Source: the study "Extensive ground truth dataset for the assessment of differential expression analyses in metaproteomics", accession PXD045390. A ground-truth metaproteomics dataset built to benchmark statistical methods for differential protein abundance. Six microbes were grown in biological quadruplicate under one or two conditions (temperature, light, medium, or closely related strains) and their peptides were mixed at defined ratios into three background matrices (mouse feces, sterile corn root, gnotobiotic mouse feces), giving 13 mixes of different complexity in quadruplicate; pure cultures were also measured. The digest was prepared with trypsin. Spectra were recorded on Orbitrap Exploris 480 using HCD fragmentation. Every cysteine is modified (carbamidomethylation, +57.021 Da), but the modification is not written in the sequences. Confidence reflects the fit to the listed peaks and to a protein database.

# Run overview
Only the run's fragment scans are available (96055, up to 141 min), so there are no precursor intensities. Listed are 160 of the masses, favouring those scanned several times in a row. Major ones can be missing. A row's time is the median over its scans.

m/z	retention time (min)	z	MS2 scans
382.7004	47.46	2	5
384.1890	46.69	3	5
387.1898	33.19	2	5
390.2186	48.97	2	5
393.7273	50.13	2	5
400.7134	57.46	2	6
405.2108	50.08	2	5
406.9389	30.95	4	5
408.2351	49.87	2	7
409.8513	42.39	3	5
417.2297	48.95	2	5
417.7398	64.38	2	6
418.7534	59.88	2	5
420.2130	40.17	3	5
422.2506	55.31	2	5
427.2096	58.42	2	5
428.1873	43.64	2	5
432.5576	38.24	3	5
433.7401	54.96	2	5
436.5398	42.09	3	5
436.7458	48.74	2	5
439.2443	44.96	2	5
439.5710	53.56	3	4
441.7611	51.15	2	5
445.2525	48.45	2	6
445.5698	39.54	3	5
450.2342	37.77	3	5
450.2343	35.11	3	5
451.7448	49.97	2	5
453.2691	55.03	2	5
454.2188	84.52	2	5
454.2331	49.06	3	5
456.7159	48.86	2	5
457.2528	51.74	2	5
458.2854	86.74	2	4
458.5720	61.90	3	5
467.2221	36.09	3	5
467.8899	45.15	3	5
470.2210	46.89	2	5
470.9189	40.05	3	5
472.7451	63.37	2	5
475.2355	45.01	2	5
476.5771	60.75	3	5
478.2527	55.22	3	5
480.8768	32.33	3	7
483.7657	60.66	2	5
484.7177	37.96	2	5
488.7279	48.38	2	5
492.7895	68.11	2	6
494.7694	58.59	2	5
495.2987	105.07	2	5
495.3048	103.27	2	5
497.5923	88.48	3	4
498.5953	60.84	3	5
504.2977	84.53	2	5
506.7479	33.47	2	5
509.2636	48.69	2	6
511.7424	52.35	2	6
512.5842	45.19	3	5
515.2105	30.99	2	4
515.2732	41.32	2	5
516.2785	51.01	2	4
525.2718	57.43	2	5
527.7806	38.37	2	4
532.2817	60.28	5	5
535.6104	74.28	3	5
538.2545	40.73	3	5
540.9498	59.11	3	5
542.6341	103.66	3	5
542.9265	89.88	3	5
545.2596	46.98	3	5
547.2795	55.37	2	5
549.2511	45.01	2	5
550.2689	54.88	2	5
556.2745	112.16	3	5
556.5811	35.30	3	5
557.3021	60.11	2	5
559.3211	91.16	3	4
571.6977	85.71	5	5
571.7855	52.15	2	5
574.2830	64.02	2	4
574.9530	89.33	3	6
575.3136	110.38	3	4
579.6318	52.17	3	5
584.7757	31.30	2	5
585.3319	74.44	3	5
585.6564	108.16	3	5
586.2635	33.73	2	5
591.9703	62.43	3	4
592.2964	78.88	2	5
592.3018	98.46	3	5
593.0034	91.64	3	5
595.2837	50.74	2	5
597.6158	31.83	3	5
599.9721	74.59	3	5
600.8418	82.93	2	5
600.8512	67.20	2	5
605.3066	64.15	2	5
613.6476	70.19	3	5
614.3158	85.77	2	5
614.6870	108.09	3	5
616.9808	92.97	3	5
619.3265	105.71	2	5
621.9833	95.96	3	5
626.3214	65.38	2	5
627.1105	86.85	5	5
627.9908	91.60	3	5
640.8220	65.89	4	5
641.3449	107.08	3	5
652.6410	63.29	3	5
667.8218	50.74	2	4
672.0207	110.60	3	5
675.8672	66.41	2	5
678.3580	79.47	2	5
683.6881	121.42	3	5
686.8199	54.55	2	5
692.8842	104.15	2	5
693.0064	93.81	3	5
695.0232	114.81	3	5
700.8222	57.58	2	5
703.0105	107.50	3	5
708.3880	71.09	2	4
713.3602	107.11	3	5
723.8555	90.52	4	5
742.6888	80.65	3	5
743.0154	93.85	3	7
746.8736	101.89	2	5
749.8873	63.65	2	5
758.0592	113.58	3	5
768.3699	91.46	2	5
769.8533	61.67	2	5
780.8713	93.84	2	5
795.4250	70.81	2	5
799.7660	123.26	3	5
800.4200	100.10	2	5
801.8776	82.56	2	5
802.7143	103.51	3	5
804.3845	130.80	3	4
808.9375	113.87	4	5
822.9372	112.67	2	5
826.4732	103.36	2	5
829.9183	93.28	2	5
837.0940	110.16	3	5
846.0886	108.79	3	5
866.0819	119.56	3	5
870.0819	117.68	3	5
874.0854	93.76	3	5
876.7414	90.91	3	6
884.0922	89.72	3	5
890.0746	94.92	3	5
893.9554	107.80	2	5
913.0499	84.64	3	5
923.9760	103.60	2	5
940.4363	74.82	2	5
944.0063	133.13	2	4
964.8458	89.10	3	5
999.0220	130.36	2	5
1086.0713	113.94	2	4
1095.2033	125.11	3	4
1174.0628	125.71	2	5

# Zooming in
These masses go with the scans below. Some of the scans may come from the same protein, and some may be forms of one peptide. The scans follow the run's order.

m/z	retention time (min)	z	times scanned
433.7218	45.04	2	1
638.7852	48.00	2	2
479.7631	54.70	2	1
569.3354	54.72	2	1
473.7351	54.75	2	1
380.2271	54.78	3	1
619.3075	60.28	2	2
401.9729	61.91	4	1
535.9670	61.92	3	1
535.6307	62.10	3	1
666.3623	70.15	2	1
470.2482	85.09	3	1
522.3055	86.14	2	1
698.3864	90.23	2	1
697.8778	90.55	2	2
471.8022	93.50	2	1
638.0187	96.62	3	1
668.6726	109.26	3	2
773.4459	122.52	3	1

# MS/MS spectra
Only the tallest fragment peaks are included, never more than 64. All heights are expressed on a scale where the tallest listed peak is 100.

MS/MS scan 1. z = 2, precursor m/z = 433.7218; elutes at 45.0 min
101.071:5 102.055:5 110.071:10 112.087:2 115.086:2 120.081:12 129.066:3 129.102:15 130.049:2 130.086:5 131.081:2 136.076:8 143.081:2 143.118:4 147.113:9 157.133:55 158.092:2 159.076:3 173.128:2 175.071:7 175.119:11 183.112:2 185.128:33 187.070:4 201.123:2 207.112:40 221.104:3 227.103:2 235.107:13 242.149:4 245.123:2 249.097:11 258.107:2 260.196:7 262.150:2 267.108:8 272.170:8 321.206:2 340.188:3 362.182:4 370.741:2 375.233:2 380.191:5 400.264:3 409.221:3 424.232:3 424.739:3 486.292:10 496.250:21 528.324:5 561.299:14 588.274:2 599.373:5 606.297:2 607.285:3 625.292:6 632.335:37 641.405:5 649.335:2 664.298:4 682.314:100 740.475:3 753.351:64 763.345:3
Peak annotations: {"y1 +R": 175.119, "y2 +S": 262.150, "y3 +F": 409.221, "y4 +S": 496.250, "y5 +E": 625.292, "y6 +G": 682.314, "y7 +A": 753.351, "b2 +LA": 185.128, "b3 +G": 242.149, "y1-NH3": 158.092, "y2-NH3": 245.123, "y5-H2O": 607.285, "y6-H2O": 664.298, "a2": 157.133, "int AG-CO": 101.071, "int AG": 129.066, "int GE-CO": 159.076, "int GE": 187.070, "int SF-CO": 207.112, "int SF": 235.107, "int AGE": 258.107, "imm. E": 102.055, "imm. R-NH3": 112.087, "imm. F": 120.081}
Call: LAGESFSR
P(correct): 0.99
Also possible: n/a

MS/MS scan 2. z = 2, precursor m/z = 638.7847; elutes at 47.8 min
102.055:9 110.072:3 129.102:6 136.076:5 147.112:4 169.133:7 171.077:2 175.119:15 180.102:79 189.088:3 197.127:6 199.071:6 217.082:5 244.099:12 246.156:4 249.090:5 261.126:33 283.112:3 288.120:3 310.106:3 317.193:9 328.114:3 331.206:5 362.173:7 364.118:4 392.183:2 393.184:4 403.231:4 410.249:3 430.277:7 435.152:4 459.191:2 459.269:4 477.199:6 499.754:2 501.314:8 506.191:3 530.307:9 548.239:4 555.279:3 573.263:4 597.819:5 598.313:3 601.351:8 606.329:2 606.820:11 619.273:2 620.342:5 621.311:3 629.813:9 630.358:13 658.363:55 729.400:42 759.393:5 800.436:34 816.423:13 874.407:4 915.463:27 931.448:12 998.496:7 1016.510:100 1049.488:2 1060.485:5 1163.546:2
Peak annotations: {"y1 +R": 175.119, "y2 +A": 246.156, "y3 +A": 317.193, "y4 +L": 430.277, "y5 +A": 501.314, "y6 +E": 630.358, "y7 +E": 759.393, "y8 +G": 816.423, "y9 +D": 931.448, "y10 +E": 1060.485, "b2 +ES": 217.082, "b2-H2O": 199.071, "b3-H2O": 328.114, "a1": 102.055, "a2": 189.088}
Call: ESEDGEEALAAR
P(correct): 0.99
Also possible: n/a
Further peaks fit a co-eluting peptide: LM[Oxidation]TDAAGAAQGVR (2+), giving b2 261.126, b3 362.173, y4 459.269, b4 477.199, y5 530.307, b5 548.239, b6 619.273, y7 658.363, y8 729.400, y9 800.436, y10 915.463, y11 1016.510, y12 1163.546

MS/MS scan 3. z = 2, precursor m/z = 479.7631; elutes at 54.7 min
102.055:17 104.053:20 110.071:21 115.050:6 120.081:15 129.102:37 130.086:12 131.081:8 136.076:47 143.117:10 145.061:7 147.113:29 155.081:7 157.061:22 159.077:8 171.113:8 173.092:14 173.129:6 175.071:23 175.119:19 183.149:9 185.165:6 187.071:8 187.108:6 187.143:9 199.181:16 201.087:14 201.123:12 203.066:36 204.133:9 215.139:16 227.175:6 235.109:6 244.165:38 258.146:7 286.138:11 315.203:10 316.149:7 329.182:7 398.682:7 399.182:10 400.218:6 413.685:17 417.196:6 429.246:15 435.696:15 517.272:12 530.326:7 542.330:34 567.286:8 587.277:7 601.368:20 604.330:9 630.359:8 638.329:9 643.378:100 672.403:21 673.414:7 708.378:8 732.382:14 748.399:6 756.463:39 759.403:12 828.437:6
Peak annotations: {"y1 +K": 147.113, "y2 +P": 244.165, "y3 +A": 315.203, "y4 +N": 429.246, "y5 +L": 542.330, "y6 +T": 643.378, "y7 +I": 756.463, "b2 +SD": 203.066, "b3 +I": 316.149, "b4 +T": 417.196, "y1-H2O": 129.102, "y1-NH3": 130.086, "b4-H2O": 399.182, "a2": 175.071, "int TLN": 329.182, "int TLNA": 400.218}
Call: SDITLNAPK
P(correct): 0.99
Also possible: n/a

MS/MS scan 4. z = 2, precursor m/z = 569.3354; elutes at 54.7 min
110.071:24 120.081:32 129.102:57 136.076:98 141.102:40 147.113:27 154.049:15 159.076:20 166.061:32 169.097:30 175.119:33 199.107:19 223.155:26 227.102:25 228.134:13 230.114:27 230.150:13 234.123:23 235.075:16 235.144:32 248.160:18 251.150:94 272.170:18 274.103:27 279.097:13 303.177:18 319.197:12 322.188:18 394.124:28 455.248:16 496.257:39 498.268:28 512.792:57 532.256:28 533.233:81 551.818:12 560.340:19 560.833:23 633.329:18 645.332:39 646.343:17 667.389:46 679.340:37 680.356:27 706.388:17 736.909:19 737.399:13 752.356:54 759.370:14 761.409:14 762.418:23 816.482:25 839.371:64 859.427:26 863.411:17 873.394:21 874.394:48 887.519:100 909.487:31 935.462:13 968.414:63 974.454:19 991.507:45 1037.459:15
Peak annotations: {"y1 +K": 147.113, "y2 +T": 248.160, "y3 +A": 319.197, "y8": 816.482, "y9 +A": 887.519, "y10++ +H": 512.792, "b2 +LH": 251.150, "b3 +A": 322.188, "b7": 706.388, "y1-H2O": 129.102, "y2-H2O": 230.150, "a2": 223.155, "imm. H": 110.071}
Call: LHAEAALLATK
P(correct): 0.99
Also possible: n/a
Further peaks fit a co-eluting peptide: YDDVLNDQR (2+), giving y1 175.119, b2 279.097, y2 303.177, b3 394.124, y5 645.332, y7 859.427, y8 974.454

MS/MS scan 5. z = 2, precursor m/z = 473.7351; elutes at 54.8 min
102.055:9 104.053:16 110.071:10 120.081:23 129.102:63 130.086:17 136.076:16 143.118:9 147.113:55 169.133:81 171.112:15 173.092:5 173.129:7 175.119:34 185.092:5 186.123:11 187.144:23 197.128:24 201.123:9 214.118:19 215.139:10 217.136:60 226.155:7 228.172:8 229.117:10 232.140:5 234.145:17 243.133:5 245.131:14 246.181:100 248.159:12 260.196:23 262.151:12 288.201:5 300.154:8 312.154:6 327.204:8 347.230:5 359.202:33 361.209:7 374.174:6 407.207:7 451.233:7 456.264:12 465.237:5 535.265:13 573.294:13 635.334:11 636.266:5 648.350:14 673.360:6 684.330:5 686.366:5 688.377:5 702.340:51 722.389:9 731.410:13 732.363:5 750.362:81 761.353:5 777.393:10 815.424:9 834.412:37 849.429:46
Peak annotations: {"y1 +R": 175.119, "y2 +S": 262.151, "y3 +P": 359.202, "y5 +VD": 573.294, "y6 +E": 702.340, "y7 +I": 815.424, "b2 +MI": 245.131, "b3 +E": 374.174, "y6-H2O": 684.330, "a2": 217.136, "int VDP": 312.154, "imm. E": 102.055, "imm. M": 104.053}
Call: MIEVDPSR
P(correct): 0.99
Also possible: n/a
Further peaks fit a co-eluting peptide: LGELQTMR (2+), giving b2 171.112, b3 300.154, y3 407.207, y4 535.265, y5 648.350, y6 777.393, y7 834.412

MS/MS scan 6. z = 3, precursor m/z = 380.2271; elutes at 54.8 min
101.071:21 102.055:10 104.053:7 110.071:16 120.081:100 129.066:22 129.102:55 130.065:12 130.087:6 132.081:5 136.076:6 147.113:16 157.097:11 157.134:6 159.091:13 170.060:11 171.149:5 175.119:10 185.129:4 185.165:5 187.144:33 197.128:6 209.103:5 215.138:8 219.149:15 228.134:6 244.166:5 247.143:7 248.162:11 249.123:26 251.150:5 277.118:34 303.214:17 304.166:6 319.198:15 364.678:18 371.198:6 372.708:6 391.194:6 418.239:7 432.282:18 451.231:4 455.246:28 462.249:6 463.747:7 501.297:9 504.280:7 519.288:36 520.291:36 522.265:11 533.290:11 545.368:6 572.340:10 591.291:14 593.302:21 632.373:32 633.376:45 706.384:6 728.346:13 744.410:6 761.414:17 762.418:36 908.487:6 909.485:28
Peak annotations: {"y1 +K": 147.113, "y2 +T": 248.162, "y3 +A": 319.198, "y4 +L": 432.282, "y5 +L": 545.368, "b2 +LH": 251.150, "b4 +AE": 451.231, "b5 +A": 522.265, "b6 +A": 593.302, "b7 +L": 706.384, "y1-H2O": 129.102, "y1-NH3": 130.087, "y10-NH3++": 504.280, "imm. E": 102.055, "imm. H": 110.071}
Call: LHAEAALLATK picked at isotope +1
P(correct): 0.90
Also possible: n/a

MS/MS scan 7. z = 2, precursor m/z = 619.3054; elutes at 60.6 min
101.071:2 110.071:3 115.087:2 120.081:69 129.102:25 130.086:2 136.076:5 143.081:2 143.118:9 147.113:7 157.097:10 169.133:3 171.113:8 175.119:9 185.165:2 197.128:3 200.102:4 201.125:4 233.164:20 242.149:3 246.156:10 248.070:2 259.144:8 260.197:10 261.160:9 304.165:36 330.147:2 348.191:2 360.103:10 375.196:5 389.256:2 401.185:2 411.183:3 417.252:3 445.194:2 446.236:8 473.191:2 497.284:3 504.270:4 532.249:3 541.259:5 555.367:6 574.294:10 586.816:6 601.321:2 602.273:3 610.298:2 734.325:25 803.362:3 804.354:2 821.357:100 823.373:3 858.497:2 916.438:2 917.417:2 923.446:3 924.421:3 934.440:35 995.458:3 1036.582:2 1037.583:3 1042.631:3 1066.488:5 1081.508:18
Peak annotations: {"y1 +R": 175.119, "y2 +A": 246.156, "y3 +E": 375.196, "y4 +A": 446.236, "y5 +Q": 574.294, "y6 +C": 734.325, "y7 +S": 821.357, "y7++": 411.183, "y8 +L": 934.440, "y9 +F": 1081.508, "y9++": 541.259, "b2 +GV": 157.097, "b3 +F": 304.165, "b4 +L": 417.252, "y8-H2O": 916.438, "y8-NH3": 917.417, "y9-H2O++": 532.249, "a2": 129.102, "a4": 389.256, "p-H2O++": 610.298, "int QA": 200.102, "int LS": 201.125, "int FL-CO": 233.164, "int SC": 248.070, "int FL": 261.160, "int FLS": 348.191, "imm. Q": 101.071, "imm. F": 120.081}
Call: GVFLSCQAEAR
P(correct): 0.99
Also possible: n/a

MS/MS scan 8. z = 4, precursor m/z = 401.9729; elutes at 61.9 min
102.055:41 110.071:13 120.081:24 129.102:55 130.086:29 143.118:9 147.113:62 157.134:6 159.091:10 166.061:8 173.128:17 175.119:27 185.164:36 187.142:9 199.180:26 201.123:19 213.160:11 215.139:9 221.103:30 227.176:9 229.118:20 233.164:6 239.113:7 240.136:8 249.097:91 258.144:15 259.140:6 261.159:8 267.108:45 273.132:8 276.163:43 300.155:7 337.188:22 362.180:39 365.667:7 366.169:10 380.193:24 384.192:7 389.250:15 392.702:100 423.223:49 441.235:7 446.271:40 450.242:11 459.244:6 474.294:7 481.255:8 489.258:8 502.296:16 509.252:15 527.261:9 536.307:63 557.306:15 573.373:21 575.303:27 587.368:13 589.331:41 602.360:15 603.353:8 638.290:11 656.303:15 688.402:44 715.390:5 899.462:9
Peak annotations: {"y1 +R": 175.119, "y2 +T": 276.163, "y3 +L": 389.250, "y4 +G": 446.271, "y5 +E": 575.303, "y6 +I": 688.402, "b2 +IL": 227.176, "b4++ +HD": 240.136, "b6 +HV": 715.390, "b8++ +TT": 459.244, "y2-NH3": 259.140, "y5-H2O": 557.306, "b8-H2O": 899.462, "b8-H2O++": 450.242, "a2": 199.180, "int IEG": 300.155, "imm. E": 102.055, "imm. H": 110.071}
Call: ILHDHVTTIEGLTR
P(correct): 0.99
Also possible: n/a

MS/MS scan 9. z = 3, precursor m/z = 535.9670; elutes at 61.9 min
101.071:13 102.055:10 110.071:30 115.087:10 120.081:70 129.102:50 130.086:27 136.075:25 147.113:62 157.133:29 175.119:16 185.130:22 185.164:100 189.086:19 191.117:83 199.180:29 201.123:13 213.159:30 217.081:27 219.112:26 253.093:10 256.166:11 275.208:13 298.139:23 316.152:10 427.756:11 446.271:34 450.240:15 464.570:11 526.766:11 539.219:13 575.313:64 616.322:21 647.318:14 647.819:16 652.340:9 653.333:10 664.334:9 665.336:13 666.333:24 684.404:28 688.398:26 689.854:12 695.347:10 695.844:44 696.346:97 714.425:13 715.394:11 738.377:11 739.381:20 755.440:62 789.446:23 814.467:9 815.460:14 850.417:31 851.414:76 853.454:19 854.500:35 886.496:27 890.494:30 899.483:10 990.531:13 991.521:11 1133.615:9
Peak annotations: {"y1 +R": 175.119, "y4 +GLT": 446.271, "y5 +E": 575.313, "y6 +I": 688.398, "y7 +T": 789.446, "y8 +T": 890.494, "y12++": 689.854, "b5": 616.322, "b6 +V": 715.394, "b8-H2O": 899.483, "b8-H2O++": 450.240, "a2": 199.180, "imm. E": 102.055, "imm. H": 110.071}
Call: ILHDHVTTIEGLTR picked at isotope +1
P(correct): 0.99
Also possible: n/a

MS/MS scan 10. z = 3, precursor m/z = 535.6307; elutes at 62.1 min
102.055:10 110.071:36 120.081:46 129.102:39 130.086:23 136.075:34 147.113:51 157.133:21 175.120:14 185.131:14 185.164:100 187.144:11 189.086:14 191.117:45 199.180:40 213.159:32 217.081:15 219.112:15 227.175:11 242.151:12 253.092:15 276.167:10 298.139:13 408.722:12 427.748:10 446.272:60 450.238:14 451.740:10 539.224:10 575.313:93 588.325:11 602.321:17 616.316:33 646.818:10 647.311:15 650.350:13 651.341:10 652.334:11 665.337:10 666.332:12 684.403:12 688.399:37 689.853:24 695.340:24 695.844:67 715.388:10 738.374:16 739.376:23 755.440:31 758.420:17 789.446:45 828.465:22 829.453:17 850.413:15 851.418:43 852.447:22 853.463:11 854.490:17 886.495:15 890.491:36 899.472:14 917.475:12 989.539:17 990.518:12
The same neutral mass as scan 8, at another charge and at about the same time. Shared peaks include that scan's b2, b6, y1, y2, y4, y5 and y6.
Peak annotations: {"y1 +R": 175.120, "y2 +T": 276.167, "y4 +GL": 446.272, "y5 +E": 575.313, "y6 +I": 688.399, "y7 +T": 789.446, "y8 +T": 890.491, "y12++": 689.853, "b2 +IL": 227.175, "b5 +HDH": 616.316, "b6 +V": 715.388, "b7++ +T": 408.722, "b8 +T": 917.475, "b8-H2O": 899.472, "b8-H2O++": 450.238, "a2": 199.180, "a5": 588.325, "imm. E": 102.055, "imm. H": 110.071}
Call: ILHDHVTTIEGLTR
P(correct): 0.99
Also possible: n/a

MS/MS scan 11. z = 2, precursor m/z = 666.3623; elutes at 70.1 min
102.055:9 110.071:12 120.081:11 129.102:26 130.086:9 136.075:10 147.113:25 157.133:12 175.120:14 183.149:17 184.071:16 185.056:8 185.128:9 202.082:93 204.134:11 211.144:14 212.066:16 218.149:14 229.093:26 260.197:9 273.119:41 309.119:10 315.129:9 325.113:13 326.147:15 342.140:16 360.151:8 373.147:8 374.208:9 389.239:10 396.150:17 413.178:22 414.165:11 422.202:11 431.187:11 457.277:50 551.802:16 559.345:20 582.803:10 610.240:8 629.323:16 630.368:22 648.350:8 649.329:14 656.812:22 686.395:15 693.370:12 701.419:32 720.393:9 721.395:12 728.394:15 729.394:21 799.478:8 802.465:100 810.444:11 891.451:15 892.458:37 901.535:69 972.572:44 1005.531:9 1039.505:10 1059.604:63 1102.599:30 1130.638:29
Peak annotations: {"y1 +K": 147.113, "y2 +L": 260.197, "y3 +E": 389.239, "y5 +GI": 559.345, "y7 +AA": 701.419, "y8 +T": 802.465, "y9 +V": 901.535, "y10 +A": 972.572, "y11 +S": 1059.604, "y12 +A": 1130.638, "b2 +SN": 202.082, "b3 +A": 273.119, "b4 +S": 360.151, "b5 +A": 431.187, "y1-H2O": 129.102, "y1-NH3": 130.086, "b2-H2O": 184.071, "b2-NH3": 185.056, "b4-H2O": 342.140, "b5-H2O": 413.178, "b5-NH3": 414.165, "imm. E": 102.055}
Call: SNASAVTAAGIELK
P(correct): 0.99
Also possible: n/a
Further peaks fit a co-eluting peptide: NNPLYVGDPGVGK (2+), giving y2 204.134, b2 229.093, b3 326.147, y5 457.277, y7 629.323, y8 728.394, y9 891.451

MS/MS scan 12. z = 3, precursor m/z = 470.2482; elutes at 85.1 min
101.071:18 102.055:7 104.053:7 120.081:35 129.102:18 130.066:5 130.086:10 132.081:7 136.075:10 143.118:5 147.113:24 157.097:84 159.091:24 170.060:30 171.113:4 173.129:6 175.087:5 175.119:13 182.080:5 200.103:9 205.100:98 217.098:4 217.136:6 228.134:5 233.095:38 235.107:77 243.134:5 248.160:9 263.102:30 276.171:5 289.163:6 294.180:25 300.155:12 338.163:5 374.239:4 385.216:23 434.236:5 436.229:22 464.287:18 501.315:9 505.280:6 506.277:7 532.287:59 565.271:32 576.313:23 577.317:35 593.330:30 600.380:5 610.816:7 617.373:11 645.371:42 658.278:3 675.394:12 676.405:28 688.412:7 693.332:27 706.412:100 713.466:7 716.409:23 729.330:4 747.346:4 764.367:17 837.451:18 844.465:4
Peak annotations: {"y1 +R": 175.119, "y2 +N": 289.163, "y3 +F": 436.229, "y4 +E": 565.271, "y5 +Q": 693.332, "y6 +A": 764.367, "b3 +RLD": 385.216, "b4 +F": 532.287, "b5 +L": 645.371, "b6 +A": 716.409, "b7 +Q": 844.465, "y5-H2O++": 338.163, "y6-NH3": 747.346, "a5": 617.373, "a6": 688.412, "imm. Q": 101.071, "imm. E": 102.055, "imm. F": 120.081}
Call: RLDFLAQEFNR
P(correct): 0.99
Also possible: n/a
Further peaks fit a co-eluting peptide: TMIEGIFK (2+), giving y1 147.113, b2 233.095, y2 294.180, y4 464.287, y5 593.330, y6 706.412, y7 837.451

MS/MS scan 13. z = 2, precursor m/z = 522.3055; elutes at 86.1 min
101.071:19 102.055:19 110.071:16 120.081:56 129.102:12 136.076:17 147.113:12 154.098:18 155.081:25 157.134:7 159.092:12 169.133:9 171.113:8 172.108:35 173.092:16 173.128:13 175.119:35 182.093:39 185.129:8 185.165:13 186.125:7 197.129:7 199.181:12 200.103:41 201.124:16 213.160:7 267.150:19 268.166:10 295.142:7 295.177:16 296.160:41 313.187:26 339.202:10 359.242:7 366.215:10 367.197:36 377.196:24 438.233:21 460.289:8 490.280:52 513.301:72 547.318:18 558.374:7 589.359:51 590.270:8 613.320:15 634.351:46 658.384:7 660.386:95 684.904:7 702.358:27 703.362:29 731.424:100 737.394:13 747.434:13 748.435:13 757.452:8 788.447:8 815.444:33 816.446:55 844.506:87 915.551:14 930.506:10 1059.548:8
Peak annotations: {"y1 +R": 175.119, "y3 +AM": 377.196, "y4 +L": 490.280, "y5++ +V": 295.177, "y6 +A": 660.386, "y7 +A": 731.424, "y7++": 366.215, "y8 +L": 844.506, "y9 +A": 915.551, "b2 +QA": 200.103, "b3 +L": 313.187, "b2-H2O": 182.093, "b3-NH3": 296.160, "b4-NH3": 367.197, "b5-NH3": 438.233, "a1": 101.071, "a2": 172.108, "p-H2O++": 513.301, "int AL-CO": 157.134, "int AV": 171.113, "int AL": 185.129, "int VL-CO": 185.165, "int VL": 213.160}
Call: QALAAVLAMR
P(correct): 0.99
Also possible: n/a
Further peaks fit a co-eluting peptide: GYRPDLLISSTALR (3+), giving y3 359.242, y4 460.289, y5 547.318, y6 634.351, b6 702.358, y7 747.434, b7 815.444

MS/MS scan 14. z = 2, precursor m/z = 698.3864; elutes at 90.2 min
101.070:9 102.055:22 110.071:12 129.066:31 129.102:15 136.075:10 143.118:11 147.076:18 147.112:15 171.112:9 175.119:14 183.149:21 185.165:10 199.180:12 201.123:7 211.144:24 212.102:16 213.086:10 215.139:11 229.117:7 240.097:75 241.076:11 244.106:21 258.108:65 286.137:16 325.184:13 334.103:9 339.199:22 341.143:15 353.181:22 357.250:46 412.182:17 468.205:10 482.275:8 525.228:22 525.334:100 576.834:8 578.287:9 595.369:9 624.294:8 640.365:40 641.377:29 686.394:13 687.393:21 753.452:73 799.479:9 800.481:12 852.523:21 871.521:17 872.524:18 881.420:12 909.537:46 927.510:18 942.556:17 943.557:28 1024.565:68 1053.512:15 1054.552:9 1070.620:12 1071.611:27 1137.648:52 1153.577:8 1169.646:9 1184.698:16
Peak annotations: {"y1 +K": 147.112, "y3 +PL": 357.250, "y5 +PA": 525.334, "y6 +D": 640.365, "y7 +I": 753.452, "y8 +V": 852.523, "y9 +G": 909.537, "y10 +D": 1024.565, "y11 +L": 1137.648, "b2 +EQ": 258.108, "y1-H2O": 129.102, "b2-H2O": 240.097, "b3-H2O": 353.181, "b4-H2O": 468.205, "b5-H2O": 525.228, "b6-H2O": 624.294, "a1": 102.055, "int PL-CO": 183.149, "int LD-CO": 201.123, "int PL": 211.144, "int DP": 213.086, "int LD": 229.117, "int LDG": 286.137, "imm. Q": 101.070}
Call: EQLDGVIDPAPLK picked at isotope +1
P(correct): 0.99
Also possible: n/a

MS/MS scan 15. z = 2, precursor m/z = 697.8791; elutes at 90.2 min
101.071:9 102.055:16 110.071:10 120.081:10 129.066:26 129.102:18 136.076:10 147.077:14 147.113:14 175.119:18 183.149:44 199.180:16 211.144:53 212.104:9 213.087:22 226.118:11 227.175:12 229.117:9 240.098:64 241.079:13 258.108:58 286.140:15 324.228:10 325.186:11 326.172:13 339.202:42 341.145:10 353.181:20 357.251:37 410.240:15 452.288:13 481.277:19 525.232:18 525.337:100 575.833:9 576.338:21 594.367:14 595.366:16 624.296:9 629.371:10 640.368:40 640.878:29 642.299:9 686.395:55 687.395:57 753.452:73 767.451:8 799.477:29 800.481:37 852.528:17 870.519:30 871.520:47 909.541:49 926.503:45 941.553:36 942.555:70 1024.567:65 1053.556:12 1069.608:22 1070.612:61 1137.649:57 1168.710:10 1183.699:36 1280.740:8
Peak annotations: {"y1 +K": 147.113, "y3 +PL": 357.251, "y5 +PA": 525.337, "y6 +D": 640.368, "y7 +I": 753.452, "y8 +V": 852.528, "y9 +G": 909.541, "y10 +D": 1024.567, "y11 +L": 1137.649, "b2 +EQ": 258.108, "b6": 642.299, "y1-H2O": 129.102, "b2-H2O": 240.098, "b2-NH3": 241.079, "b3-H2O": 353.181, "b5-H2O": 525.232, "b6-H2O": 624.296, "a1": 102.055, "int LDG": 286.140, "int IDP": 326.172, "imm. Q": 101.071}
Call: EQLDGVIDPAPLK
P(correct): 0.99
Also possible: n/a
Further peaks fit a co-eluting peptide: IPIQAAIGGNVIAR (2+), giving y1 175.119, b2 211.144, b3 324.228, b4 452.288, y6 629.371, y7 686.395, y8 799.477, y9 870.519, y10 941.553, y11 1069.608

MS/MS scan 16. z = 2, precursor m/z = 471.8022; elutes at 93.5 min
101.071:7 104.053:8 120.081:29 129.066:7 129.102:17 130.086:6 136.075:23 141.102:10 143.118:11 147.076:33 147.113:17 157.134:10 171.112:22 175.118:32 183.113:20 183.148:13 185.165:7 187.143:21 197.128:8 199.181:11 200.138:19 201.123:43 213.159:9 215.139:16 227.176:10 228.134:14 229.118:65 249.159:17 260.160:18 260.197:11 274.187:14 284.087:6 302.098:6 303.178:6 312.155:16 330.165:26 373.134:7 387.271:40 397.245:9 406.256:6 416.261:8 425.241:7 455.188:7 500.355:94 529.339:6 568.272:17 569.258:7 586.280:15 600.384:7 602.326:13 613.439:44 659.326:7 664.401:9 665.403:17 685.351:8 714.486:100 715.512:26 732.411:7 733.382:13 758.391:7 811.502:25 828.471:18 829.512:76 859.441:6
Peak annotations: {"y1 +R": 175.118, "y2 +V": 274.187, "y3 +L": 387.271, "y4 +L": 500.355, "y5 +L": 613.439, "y6 +T": 714.486, "y7 +D": 829.512, "b2 +LD": 229.118, "b3 +T": 330.165, "y7-H2O": 811.502, "y7-H2O++": 406.256, "b3-H2O": 312.155, "b4-H2O": 425.241, "a2": 201.123, "int LV-CO": 185.165, "int TL-CO": 187.143, "int TL-H2O": 197.128, "int LL-CO": 199.181, "int LV": 213.159, "int TL": 215.139, "int LL": 227.176}
Call: LDTLLLVR
P(correct): 0.99
Also possible: n/a

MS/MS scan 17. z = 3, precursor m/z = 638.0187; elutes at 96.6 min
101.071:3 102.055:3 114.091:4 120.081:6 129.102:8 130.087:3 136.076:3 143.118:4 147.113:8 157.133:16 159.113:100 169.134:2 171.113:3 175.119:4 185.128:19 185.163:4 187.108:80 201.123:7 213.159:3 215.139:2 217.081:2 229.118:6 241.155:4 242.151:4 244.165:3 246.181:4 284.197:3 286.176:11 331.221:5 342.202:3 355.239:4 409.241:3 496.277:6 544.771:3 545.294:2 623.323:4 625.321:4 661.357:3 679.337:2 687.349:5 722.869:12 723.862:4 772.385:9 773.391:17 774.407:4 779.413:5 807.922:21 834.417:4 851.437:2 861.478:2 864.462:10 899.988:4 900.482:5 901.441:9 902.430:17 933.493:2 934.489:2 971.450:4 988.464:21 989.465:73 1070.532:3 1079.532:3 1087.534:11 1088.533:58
Peak annotations: {"y1 +R": 175.119, "y2 +R": 331.221, "y11++": 623.323, "y12++ +Q": 687.349, "y13++ +A": 722.869, "y14++ +L": 779.413, "y15++ +G": 807.922, "y16++ +I": 864.462, "y17++ +A": 899.988, "b2 +IA": 185.128, "b4 +IG": 355.239, "b11": 1070.532, "a2": 157.133, "imm. Q": 101.071, "y17++ isotope": 900.482}
Call: IAIGLAQCGADVALLDRR
P(correct): 0.99
Also possible: n/a
Further peaks fit a co-eluting peptide: SVVSEFESYVK (2+), giving y1 147.113, b2 187.108, y2 246.181, b3 286.176, y4 496.277, y5 625.321, y6 772.385, y8 988.464, y9 1087.534

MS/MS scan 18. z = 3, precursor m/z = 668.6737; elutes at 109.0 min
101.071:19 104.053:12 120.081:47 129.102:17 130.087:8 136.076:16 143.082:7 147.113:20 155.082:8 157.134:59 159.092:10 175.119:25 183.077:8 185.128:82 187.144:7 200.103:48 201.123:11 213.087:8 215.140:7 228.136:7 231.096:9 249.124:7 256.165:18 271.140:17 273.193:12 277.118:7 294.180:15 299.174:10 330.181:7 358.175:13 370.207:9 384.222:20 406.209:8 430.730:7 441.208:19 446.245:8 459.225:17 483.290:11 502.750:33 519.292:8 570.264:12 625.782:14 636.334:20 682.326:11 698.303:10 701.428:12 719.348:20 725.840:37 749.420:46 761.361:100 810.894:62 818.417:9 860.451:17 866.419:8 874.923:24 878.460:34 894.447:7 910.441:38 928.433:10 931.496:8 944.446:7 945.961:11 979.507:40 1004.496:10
Peak annotations: {"y1 +R": 175.119, "y3 +RD": 446.245, "y9": 1004.496, "y9++": 502.750, "y11++ +MD": 625.782, "y12++ +L": 682.326, "y13++ +S": 725.840, "y14++ +A": 761.361, "y15++ +V": 810.894, "y16++ +Q": 874.923, "y17++ +A": 910.441, "y18++ +A": 945.961, "b2 +LA": 185.128, "b3 +A": 256.165, "b4 +Q": 384.222, "b5 +V": 483.290, "a2": 157.134, "int AA": 143.082, "int AQ": 200.103, "int SL": 201.123, "int QV": 228.136, "int AAQ": 271.140, "int AQV": 299.174, "int AAQV": 370.207, "imm. Q": 101.071, "imm. M": 104.053}
Call: LAAQVASLMDGMAALDRDR
P(correct): 0.99
Also possible: n/a

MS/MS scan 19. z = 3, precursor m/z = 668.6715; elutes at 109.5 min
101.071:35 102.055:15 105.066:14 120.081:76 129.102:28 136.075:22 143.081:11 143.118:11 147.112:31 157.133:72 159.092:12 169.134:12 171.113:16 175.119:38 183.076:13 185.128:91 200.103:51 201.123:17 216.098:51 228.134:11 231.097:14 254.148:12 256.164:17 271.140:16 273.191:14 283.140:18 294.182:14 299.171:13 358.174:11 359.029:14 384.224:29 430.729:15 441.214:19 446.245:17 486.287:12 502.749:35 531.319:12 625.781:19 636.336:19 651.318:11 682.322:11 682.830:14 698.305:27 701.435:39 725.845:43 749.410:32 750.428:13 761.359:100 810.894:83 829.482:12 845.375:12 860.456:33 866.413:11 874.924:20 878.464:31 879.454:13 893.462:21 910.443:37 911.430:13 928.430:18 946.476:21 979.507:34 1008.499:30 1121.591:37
Same precursor as scan 18 and at about the same time. Shared peaks include that scan's y9++, y11++, y12++, y13++, y14++, y15++, y16++ and y17++.
Peak annotations: {"y1 +R": 175.119, "y3 +RD": 446.245, "y9++": 502.749, "y11++ +MD": 625.781, "y12++ +L": 682.322, "y13++ +S": 725.845, "y14++ +A": 761.359, "y15++ +V": 810.894, "y16++ +Q": 874.924, "y17++ +A": 910.443, "b2 +LA": 185.128, "b3 +A": 256.164, "b4 +Q": 384.224, "y16-NH3++": 866.413, "a2": 157.133, "int AAQ": 271.140, "int AQV": 299.171, "imm. Q": 101.071, "y12++ isotope": 682.830}
Call: LAAQVASLMDGMAALDRDR
P(correct): 0.99
Also possible: n/a

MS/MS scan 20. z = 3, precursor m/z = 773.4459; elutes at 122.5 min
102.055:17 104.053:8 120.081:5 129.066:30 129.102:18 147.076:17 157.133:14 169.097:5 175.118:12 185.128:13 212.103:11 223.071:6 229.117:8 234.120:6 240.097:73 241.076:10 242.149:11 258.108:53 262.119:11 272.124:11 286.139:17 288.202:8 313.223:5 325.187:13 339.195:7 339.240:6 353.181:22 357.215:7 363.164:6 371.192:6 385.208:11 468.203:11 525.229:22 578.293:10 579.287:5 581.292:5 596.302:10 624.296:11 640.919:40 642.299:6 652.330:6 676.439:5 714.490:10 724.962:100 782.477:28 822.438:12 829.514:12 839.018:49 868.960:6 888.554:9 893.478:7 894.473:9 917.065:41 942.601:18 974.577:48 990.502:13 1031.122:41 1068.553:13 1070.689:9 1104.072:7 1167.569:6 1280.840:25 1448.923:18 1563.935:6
Against scan 15, the neutral mass is about 923.57 Da heavier. Recurring here: that scan's b2. Shifted by that mass: that scan's y1 to 1070.689 (y9 here), y3 to 1280.840 (y11 here), y5 to 1448.923 (y13 here), y6 to 1563.935 (y14 here).
Peak annotations: {"y1 +R": 175.118, "y6": 714.490, "y7 +D": 829.514, "y8 +L": 942.601, "y9 +K": 1070.689, "y11 +PL": 1280.840, "y11++": 640.919, "y12++ +A": 676.439, "y13 +P": 1448.923, "y13++": 724.962, "y14 +D": 1563.935, "y14++": 782.477, "y15++ +I": 839.018, "y16++ +V": 888.554, "y17++ +G": 917.065, "y18++ +D": 974.577, "y19++ +L": 1031.122, "b2 +EQ": 258.108, "b3 +L": 371.192, "b2-H2O": 240.097, "b3-H2O": 353.181, "b4-H2O": 468.203, "b5-H2O": 525.229, "b6-H2O": 624.296, "a1": 102.055, "int PA": 169.097, "int LD": 229.117, "int QL": 242.149, "int DGV": 272.124, "int LDG": 286.139, "int PLK": 339.240, "int KLD": 357.215, "int LDGV": 385.208}
Call: EQLDGVIDPAPLKLDTLLLVR
P(correct): 0.99
Also possible: n/a

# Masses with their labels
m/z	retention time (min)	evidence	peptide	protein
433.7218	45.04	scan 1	LAGESFSR	YicC family protein (Q1MJ03)
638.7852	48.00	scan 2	ESEDGEEALAAR	YicC family protein (Q1MJ03)
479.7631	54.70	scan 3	SDITLNAPK	Short-chain dehydrogenase/reductase (Q1MFR1)
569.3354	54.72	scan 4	LHAEAALLATK	YicC family protein (Q1MJ03)
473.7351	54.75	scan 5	MIEVDPSR	YicC family protein (Q1MJ03)
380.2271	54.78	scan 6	LHAEAALLATK picked at isotope +1	YicC family protein (Q1MJ03)
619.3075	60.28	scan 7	GVFLSCQAEAR	Short-chain dehydrogenase/reductase (Q1MFR1)
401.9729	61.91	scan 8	ILHDHVTTIEGLTR	YicC family protein (Q1MJ03)
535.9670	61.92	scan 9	ILHDHVTTIEGLTR picked at isotope +1	YicC family protein (Q1MJ03)
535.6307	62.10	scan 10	ILHDHVTTIEGLTR	YicC family protein (Q1MJ03)
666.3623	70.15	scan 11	SNASAVTAAGIELK	YicC family protein (Q1MJ03)
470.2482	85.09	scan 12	RLDFLAQEFNR	YicC family protein (Q1MJ03)
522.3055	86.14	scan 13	QALAAVLAMR	YicC family protein (Q1MJ03)
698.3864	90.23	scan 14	EQLDGVIDPAPLK picked at isotope +1	YicC family protein (Q1MJ03)
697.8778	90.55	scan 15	EQLDGVIDPAPLK	YicC family protein (Q1MJ03)
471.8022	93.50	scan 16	LDTLLLVR	YicC family protein (Q1MJ03)
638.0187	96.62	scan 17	IAIGLAQCGADVALLDRR	Short-chain dehydrogenase/reductase (Q1MFR1)
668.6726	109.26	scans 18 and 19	LAAQVASLMDGMAALDRDR	YicC family protein (Q1MJ03)
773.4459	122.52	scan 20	EQLDGVIDPAPLKLDTLLLVR	YicC family protein (Q1MJ03)

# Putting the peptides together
- Scans 1, 2, 4, 5, 6, 8, 9, 10, 11, 12, 13, 14, 15, 16, 18, 19 and 20: 12 peptides of YicC family protein (RL1562, Q1MJ03, Rhizobium johnstonii). These scans cover residues 53-60, 83-113, 120-131, 160-181, 190-219, 249-259 and 268-281 of its 295 residues.
- Scans 3, 7 and 17: 3 peptides of Short-chain dehydrogenase/reductase (RL2723, Q1MFR1, Rhizobium johnstonii). These scans cover residues 2-10, 32-49 and 128-138 of its 262 residues.